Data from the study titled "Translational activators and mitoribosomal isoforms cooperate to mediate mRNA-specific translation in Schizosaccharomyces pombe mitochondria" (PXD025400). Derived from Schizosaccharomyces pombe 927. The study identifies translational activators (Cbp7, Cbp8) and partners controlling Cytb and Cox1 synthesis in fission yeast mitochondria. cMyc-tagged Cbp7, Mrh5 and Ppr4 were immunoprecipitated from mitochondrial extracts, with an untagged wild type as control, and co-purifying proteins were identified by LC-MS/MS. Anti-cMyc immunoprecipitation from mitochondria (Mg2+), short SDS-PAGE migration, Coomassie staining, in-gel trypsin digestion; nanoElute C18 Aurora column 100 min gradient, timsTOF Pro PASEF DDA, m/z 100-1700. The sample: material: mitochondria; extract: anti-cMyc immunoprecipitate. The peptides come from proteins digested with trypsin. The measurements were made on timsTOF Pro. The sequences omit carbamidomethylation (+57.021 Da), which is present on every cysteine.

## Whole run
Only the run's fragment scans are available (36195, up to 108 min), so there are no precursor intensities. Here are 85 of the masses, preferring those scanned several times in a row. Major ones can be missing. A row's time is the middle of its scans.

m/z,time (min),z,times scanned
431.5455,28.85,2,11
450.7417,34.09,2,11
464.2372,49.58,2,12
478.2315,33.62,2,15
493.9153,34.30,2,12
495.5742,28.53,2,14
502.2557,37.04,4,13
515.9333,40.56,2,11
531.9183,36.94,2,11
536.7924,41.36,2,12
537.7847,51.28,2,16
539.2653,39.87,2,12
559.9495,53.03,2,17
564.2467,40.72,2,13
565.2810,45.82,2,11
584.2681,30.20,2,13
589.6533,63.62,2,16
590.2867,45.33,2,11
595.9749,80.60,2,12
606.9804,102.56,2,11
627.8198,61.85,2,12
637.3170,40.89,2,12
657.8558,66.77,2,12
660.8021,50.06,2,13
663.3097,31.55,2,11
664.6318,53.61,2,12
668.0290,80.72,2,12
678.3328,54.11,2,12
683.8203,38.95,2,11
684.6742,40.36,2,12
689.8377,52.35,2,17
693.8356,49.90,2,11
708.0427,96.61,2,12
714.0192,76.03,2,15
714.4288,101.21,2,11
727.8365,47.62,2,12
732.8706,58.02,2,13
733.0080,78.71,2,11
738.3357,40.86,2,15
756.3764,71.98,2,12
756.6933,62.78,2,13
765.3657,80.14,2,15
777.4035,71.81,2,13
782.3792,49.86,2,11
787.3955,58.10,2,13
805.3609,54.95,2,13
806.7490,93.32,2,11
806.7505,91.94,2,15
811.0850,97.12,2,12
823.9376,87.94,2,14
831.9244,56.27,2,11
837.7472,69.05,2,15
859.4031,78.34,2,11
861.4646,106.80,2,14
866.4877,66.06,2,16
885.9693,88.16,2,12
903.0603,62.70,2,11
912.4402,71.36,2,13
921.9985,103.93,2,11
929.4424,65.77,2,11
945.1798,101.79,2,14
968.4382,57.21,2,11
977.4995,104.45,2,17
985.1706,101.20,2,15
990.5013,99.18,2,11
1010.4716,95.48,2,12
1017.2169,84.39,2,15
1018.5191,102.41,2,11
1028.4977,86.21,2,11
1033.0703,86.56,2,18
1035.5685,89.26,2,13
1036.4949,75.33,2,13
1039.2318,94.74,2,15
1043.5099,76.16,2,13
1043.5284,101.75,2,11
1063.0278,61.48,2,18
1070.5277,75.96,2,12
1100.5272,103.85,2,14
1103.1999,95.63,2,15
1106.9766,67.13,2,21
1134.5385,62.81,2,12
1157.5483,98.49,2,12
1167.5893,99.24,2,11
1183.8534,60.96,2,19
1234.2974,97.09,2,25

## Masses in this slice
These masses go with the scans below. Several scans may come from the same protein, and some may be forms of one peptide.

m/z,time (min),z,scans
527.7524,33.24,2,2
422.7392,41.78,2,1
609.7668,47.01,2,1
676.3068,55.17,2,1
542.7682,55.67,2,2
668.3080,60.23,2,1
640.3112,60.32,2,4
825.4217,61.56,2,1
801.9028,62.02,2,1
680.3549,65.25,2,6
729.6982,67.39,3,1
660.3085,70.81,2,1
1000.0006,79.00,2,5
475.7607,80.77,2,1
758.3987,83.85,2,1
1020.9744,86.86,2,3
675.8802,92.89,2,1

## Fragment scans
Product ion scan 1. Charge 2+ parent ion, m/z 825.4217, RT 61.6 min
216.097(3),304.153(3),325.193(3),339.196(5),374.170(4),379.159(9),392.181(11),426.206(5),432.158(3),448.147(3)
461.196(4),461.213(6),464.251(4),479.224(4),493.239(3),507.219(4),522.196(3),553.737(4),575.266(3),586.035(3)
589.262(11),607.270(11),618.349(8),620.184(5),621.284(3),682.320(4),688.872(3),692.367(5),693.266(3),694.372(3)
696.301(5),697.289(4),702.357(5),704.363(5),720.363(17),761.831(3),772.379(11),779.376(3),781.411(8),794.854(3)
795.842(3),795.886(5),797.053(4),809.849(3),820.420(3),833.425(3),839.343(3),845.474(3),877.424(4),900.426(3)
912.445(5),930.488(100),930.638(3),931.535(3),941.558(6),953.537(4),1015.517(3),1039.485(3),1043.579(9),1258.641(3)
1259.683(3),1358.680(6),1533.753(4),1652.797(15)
Matches:
#1 EVYSQIPQIEGSTAK, 0.90
Fragment annotation:
mz,ion
216.097,internal SQ
374.170,b3-H2O
379.159,internal YSQ
392.181,b3
461.196,b4-H2O
575.266,y6-NH3
589.262,b5-H2O
607.270,b5
702.357,b6-H2O
720.363,b6
833.425,y8
930.488,y9
1043.579,y10
1258.641,y12

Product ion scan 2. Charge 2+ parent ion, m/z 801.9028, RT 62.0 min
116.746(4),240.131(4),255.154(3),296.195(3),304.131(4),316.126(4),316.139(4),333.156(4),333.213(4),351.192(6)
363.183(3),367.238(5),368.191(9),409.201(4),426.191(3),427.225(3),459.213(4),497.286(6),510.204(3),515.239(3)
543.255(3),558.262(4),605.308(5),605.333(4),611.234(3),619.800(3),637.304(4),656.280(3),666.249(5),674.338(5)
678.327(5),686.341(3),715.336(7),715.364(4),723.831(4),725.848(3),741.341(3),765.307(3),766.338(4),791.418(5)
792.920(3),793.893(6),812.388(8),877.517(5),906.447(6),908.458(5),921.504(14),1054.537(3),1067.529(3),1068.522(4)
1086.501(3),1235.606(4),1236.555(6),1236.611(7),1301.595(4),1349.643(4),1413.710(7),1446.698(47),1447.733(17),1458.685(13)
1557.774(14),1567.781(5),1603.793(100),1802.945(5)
Matches:
#1 GVPLTDNDLESEVSK, 0.99
Fragment annotation:
mz,ion
333.213,y3
367.238,b4
678.327,y6
715.336,y13-NH3++
791.418,y7
812.388,b8
906.447,y8
1236.555,y11
1349.643,y12
1446.698,y13

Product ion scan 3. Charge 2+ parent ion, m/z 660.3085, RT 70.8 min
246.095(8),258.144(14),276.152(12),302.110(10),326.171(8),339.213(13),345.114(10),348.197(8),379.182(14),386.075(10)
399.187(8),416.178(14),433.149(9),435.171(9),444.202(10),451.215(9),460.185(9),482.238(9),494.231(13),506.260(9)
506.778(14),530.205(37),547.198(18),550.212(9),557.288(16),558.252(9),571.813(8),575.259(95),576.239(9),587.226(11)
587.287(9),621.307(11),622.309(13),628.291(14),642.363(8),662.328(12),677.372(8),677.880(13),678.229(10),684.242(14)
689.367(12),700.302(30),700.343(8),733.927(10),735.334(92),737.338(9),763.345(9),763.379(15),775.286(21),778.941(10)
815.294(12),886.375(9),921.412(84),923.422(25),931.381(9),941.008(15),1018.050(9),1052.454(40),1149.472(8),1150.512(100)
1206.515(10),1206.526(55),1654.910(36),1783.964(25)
Matches:
#1 LGPMWDNMVEK, 0.99
Fragment annotation:
mz,ion
258.144,y2-H2O
276.152,y2
460.185,internal DNMV
506.260,y4
530.205,internal PMWD
547.198,internal MWDN
575.259,y9++
700.302,b6
735.334,y6
775.286,internal PMWDNM
921.412,y7
1052.454,y8
1206.526,y10

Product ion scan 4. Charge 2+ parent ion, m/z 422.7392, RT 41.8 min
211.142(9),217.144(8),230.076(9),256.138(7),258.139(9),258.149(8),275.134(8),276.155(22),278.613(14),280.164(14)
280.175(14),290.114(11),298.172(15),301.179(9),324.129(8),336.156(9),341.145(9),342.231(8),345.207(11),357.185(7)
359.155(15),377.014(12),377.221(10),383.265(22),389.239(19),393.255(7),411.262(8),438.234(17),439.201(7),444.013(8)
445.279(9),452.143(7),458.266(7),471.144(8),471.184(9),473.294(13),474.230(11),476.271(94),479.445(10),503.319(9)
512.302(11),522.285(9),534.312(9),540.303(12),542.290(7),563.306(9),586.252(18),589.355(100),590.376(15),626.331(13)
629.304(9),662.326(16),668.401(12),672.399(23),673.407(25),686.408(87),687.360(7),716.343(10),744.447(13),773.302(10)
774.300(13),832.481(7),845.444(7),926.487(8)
Matches:
#1 GTPISIEK, 0.90
Fragment annotation:
mz,ion
276.155,y2
389.239,y3
411.262,internal PISI
438.234,b5-H2O
476.271,y4
540.303,internal PISIE
589.355,y5
668.401,y6-H2O
686.408,y6

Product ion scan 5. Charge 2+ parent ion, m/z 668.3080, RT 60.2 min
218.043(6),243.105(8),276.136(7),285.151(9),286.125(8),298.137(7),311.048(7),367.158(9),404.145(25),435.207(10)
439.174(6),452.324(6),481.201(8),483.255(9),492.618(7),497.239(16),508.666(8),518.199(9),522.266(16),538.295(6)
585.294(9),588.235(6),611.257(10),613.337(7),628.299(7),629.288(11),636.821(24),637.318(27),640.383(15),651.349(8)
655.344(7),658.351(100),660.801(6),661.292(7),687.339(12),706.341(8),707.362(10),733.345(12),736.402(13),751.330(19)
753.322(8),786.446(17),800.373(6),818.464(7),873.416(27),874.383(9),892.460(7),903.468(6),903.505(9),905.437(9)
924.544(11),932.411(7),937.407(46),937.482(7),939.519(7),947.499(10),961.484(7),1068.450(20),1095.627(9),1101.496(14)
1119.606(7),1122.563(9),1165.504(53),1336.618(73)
Against scan 3, the neutral mass is about 16.00 Da heavier. Shifted by that mass: scan 3's y4 to 522.266, y6 to 751.330, y7 to 937.407, y8 to 1068.450.
Matches:
#1 LGPMWDNM(ox)VEK, 0.99
Fragment annotation:
mz,ion
367.158,y6-H2O++
522.266,y4
585.294,b5
751.330,y6
873.416,y7-CH4SO
937.407,y7
1068.450,y8
1165.504,y9

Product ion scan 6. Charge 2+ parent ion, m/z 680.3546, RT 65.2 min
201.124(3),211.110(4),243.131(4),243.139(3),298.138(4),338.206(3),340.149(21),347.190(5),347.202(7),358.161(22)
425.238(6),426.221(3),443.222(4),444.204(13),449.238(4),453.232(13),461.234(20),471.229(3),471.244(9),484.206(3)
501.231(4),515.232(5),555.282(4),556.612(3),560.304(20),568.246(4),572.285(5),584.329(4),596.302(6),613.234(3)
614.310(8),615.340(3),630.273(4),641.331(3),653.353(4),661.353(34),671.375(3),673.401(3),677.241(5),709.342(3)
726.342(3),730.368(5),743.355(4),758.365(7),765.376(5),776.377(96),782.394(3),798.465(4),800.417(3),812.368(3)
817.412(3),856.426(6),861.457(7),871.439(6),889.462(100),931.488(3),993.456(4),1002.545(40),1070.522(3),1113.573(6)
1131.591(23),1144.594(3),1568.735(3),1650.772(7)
Matches:
#1 EVELLDTVNAEK, 0.99
Fragment annotation:
mz,ion
201.124,a2
211.110,b2-H2O
340.149,b3-H2O
347.190,y3
358.161,b3
443.222,y4-H2O
444.204,y4-NH3
453.232,b4-H2O
461.234,y4
471.244,b4
560.304,y5
584.329,b5
661.353,y6
758.365,y7-H2O
776.377,y7
782.394,b7-H2O
889.462,y8
1002.545,y9
1113.573,y10-H2O
1131.591,y10

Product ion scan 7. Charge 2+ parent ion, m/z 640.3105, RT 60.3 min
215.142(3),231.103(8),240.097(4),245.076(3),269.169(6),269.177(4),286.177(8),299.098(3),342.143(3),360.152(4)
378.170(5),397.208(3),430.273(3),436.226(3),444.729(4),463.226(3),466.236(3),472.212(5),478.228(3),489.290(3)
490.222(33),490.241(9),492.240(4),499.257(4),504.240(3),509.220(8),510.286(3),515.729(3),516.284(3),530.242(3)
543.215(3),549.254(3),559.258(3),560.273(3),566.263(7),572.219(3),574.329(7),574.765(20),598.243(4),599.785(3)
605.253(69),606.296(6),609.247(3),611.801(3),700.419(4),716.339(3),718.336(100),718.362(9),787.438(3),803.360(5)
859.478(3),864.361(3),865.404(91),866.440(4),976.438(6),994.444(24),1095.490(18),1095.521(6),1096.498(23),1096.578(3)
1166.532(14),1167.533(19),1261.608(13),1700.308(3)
Matches:
#1 IATEFLDEEGR, 0.99
Fragment annotation:
mz,ion
245.076,internal DE
286.177,b3
397.208,b4-H2O
472.212,y4-H2O
490.222,y4
574.765,y10-H2O++
605.253,y5
718.336,y6
865.404,y7
976.438,y8-H2O
994.444,y8
1095.490,y9
1096.498,y9 isotope
1166.532,y10
1167.533,y10 isotope

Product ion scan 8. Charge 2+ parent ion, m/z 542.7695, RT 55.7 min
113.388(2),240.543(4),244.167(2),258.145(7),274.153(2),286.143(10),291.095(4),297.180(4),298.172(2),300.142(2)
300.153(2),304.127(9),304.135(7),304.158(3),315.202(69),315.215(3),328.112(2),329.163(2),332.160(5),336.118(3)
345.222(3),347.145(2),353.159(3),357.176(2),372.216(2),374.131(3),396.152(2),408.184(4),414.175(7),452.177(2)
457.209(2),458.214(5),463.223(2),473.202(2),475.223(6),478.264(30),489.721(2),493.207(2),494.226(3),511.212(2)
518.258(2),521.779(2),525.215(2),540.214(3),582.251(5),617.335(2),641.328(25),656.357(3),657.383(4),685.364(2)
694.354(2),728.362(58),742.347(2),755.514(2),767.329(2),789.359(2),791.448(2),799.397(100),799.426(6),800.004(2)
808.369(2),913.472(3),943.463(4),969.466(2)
Matches:
#1 DGIASYYPAK, 0.99
Fragment annotation:
mz,ion
258.145,a3
298.172,y3-NH3
315.202,y3
332.160,internal YPA
357.176,b4
478.264,y4
641.328,y5
728.362,y6
799.397,y7

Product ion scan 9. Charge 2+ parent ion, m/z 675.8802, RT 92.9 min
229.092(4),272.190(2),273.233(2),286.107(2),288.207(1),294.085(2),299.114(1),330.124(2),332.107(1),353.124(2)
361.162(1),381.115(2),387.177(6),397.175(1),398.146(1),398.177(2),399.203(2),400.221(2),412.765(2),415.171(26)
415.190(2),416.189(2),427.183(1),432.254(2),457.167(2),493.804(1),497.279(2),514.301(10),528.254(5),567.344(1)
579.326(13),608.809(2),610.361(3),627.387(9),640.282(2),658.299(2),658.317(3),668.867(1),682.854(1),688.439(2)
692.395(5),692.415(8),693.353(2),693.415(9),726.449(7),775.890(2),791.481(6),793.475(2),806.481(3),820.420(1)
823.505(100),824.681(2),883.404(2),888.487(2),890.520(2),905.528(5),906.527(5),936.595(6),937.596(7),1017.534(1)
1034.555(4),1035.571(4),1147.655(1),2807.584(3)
Matches:
#1 NNWLPVLPELR, 0.99
Fragment annotation:
mz,ion
229.092,b2
288.207,y2
387.177,a3
398.146,b3-NH3
400.221,y3-NH3
415.171,b3
497.279,y4-NH3
514.301,y4
528.254,b4
610.361,y5-NH3
627.387,y5
726.449,y6
806.481,y7-NH3
820.420,b7-NH3
823.505,y7
936.595,y8
Probably co-isolated: DSLENVLFSVAR [z=2] - y4 432.254, y5 579.326, y6 692.415, y7 791.481, y8 905.528, y10 1147.655

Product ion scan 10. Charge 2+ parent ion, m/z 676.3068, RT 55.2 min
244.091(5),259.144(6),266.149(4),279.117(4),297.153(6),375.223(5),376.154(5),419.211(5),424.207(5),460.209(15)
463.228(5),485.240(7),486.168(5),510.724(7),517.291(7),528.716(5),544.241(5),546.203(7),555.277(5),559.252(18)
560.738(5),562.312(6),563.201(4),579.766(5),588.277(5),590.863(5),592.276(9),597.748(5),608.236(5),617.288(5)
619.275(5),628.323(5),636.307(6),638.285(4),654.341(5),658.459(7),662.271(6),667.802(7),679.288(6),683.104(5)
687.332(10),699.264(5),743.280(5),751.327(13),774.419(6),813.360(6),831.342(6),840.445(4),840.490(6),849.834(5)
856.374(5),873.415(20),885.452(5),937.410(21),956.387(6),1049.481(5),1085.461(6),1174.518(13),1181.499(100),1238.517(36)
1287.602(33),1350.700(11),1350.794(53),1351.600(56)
Against scan 5, this peptide measures about 16.00 Da heavier. Shared peaks include that scan's y6 and y7. Shifted by that mass: that scan's y9 to 1181.499.
Matches:
#1 LGPM(ox)WDNM(ox)VEK, 0.99
Fragment annotation:
mz,ion
375.223,y3
376.154,internal M(ox)VE
460.209,y7-H2O++
546.203,internal PM(ox)WD
619.275,y5-NH3
636.307,y5
667.802,prec-NH3++
687.332,y6-CH4SO
751.327,y6
873.415,y7-CH4SO
937.410,y7
1174.518,y10-CH4SO
1181.499,y9
1238.517,y10
1351.600,prec

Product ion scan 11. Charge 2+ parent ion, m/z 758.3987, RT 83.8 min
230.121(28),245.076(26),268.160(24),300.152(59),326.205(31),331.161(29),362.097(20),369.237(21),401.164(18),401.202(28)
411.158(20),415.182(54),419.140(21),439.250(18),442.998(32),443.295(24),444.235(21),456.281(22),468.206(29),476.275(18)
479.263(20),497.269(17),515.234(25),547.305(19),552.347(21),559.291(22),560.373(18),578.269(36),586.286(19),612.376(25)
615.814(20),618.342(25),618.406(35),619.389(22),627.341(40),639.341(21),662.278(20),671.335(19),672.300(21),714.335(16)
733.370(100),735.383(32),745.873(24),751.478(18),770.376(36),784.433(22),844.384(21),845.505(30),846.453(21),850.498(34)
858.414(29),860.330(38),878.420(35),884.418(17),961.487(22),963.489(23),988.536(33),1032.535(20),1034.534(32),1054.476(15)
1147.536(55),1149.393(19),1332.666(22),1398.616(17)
Matches:
#1 ALALDADIDAALTDK, 0.99
Fragment annotation:
mz,ion
476.275,y4
547.305,y5
618.342,y6
733.370,y7
846.453,y8
961.487,y9
1032.535,y10
1147.536,y11

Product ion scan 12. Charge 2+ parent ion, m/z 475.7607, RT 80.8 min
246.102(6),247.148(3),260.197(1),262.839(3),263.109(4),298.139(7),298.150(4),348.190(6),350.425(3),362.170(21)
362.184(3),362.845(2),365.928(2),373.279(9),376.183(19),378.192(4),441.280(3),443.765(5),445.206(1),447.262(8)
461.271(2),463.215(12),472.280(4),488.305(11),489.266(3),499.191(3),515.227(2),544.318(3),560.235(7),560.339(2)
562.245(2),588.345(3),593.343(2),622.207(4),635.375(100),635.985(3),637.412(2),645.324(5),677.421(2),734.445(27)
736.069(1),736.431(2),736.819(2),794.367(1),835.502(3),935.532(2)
Matches:
#1 DTVFDIIK, 0.99
Fragment annotation:
mz,ion
260.197,y2
298.139,b3-H2O
348.190,internal TVF
362.170,internal VFD
373.279,y3
445.206,b4-H2O
463.215,b4
488.305,y4
560.235,b5-H2O
635.375,y5
734.445,y6
835.502,y7

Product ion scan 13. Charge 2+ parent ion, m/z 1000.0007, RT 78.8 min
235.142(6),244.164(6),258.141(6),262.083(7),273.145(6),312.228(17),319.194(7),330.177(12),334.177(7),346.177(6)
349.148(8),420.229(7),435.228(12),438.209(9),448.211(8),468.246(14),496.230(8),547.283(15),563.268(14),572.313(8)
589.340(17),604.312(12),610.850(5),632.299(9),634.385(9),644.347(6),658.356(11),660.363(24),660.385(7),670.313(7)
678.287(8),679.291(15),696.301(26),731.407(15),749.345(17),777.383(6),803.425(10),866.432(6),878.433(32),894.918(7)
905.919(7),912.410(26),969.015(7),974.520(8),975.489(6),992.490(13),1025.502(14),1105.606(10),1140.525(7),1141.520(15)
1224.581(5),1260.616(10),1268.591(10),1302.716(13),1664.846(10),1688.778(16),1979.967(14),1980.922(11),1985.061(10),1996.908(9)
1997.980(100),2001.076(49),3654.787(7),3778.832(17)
Matches:
#1 VIVYNAAQDIYWDETAK, 0.99
Fragment annotation:
mz,ion
312.228,b3
319.194,y3
563.268,y5
572.313,b5-NH3
589.340,b5
660.363,b6
670.313,y11++
731.407,b7
749.345,y6
912.410,y7
1025.502,y8
1140.525,y9
1268.591,y10

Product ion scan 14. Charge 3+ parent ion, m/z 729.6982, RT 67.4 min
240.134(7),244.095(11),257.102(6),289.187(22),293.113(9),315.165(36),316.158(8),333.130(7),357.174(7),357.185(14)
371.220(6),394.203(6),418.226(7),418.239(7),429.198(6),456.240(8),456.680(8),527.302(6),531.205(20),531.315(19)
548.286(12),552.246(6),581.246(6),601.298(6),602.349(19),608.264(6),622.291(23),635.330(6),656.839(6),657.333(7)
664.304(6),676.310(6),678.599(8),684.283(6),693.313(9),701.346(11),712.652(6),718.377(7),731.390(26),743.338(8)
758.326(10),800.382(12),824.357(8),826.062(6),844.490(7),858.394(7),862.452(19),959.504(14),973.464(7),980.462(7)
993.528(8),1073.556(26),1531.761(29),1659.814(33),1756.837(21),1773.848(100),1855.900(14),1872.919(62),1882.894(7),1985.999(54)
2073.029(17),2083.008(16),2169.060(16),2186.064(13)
Matches:
#1 NSLVNEAEEKNDLEAIEAAK, 0.99
Fragment annotation:
mz,ion
244.095,internal NE
289.187,y3
315.165,b3
418.226,y4
429.198,internal DLEA
531.315,y5
602.349,y6
656.839,y12-H2O++
657.333,y12-NH3++
731.390,y7
844.490,y8
959.504,y9
1073.556,y10
1659.814,y15
1756.837,y16-NH3
1773.848,y16
1855.900,y17-NH3
1872.919,y17
1985.999,y18
2073.029,y19

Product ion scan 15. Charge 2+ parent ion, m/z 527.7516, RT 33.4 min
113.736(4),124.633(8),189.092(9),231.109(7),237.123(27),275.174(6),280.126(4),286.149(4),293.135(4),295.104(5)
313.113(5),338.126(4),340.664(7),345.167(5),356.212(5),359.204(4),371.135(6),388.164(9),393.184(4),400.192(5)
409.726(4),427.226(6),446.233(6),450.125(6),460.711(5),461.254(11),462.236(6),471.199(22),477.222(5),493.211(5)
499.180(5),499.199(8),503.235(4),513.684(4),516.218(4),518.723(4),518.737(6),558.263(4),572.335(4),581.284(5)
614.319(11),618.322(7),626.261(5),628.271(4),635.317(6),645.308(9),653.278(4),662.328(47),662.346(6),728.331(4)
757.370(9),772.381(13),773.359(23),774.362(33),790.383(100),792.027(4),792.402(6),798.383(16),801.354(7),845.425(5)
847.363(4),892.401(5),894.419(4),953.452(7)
Matches:
#1 TYQSNWQK, 0.99
Fragment annotation:
mz,ion
237.123,a2
275.174,y2
388.164,internal SNW
393.184,b3
461.254,y3
477.222,y7++
518.737,prec-H2O++
558.263,y4-NH3
645.308,y5-NH3
662.328,y5
772.381,y6-H2O
773.359,y6-NH3
790.383,y6
953.452,y7

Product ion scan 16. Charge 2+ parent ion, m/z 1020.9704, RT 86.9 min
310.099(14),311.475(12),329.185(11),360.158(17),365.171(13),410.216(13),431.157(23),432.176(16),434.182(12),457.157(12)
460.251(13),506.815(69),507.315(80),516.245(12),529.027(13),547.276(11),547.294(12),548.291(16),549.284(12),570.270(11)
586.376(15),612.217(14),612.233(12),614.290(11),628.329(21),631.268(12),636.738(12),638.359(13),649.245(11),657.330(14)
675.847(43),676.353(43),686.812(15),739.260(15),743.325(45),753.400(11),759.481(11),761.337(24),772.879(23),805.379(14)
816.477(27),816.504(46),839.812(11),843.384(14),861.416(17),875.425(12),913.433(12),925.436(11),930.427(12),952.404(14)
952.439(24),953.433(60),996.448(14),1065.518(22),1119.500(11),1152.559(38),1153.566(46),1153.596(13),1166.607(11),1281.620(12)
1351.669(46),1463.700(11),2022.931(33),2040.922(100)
Matches:
#1 ESSQESLQSIFEESGLDR, 0.90
Fragment annotation:
mz,ion
432.176,b4
460.251,y4
547.276,y5
743.325,b7-H2O
761.337,b7
805.379,y7
952.439,y8
1065.518,y9
1152.559,y10
1153.566,y10 isotope
1463.700,y13-NH3

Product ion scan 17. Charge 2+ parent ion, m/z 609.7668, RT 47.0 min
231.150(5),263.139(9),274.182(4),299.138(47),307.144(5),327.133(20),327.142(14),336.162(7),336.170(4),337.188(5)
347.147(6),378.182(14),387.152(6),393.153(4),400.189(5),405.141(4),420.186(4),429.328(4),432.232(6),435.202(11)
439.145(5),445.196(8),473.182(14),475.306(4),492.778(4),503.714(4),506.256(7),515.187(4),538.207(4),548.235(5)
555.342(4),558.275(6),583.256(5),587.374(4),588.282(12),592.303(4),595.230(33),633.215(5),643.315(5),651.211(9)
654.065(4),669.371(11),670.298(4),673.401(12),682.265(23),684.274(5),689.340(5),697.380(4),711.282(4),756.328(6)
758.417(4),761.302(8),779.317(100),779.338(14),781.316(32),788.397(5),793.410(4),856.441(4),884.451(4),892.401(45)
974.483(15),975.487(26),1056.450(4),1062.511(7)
Matches:
#1 YYLPSCGACK, 0.99
Fragment annotation:
mz,ion
299.138,a2
307.144,y2
327.133,b2
378.182,y3
435.202,y4
473.182,internal PSCGA
595.230,y5
633.215,internal PSCGAC
682.265,y6
761.302,y7-H2O
779.317,y7
892.401,y8

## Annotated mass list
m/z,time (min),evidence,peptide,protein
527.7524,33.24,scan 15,TYQSNWQK,SPBC3D6.13c
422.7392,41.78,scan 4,GTPISIEK,SPBC3D6.13c
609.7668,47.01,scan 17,YYLPSCGACK,SPBC3D6.13c
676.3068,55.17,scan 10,LGPM(ox)WDNM(ox)VEK,SPBC3D6.13c
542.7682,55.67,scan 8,DGIASYYPAK,SPBC3D6.13c
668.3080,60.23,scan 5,LGPMWDNM(ox)VEK,SPBC3D6.13c
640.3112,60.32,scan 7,IATEFLDEEGR,SPBC3D6.13c
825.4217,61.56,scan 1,EVYSQIPQIEGSTAK,sif2
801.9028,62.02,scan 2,GVPLTDNDLESEVSK,SPBC3D6.13c
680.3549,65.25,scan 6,EVELLDTVNAEK,SPBC3D6.13c
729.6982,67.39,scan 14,NSLVNEAEEKNDLEAIEAAK,SPBC3D6.13c
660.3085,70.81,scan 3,LGPMWDNMVEK,SPBC3D6.13c
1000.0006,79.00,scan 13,VIVYNAAQDIYWDETAK,SPBC3D6.13c
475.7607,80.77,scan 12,DTVFDIIK,SPBC3D6.13c
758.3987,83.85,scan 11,ALALDADIDAALTDK,SPBC3D6.13c
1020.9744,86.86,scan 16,ESSQESLQSIFEESGLDR,sif2
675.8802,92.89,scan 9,NNWLPVLPELR,SPBC3D6.13c

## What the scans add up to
- Scans 1 and 16: 2 peptides of Sad1-interacting factor 2 (sif2, O74446). These scans cover residues 37-51 and 133-150 of its 382 residues.
- Scans 2, 3, 4, 5, 6, 7, 8, 9, 10, 11, 12, 13, 14, 15 and 17: 13 peptides of Uncharacterized protein C3D6.13c (SPBC3D6.13c, P87178). These scans cover residues 28-42, 49-58, 60-70, 284-298, 390-401, 460-469, 486-496, 531-549, 555-574 and 613-645 of its 726 residues.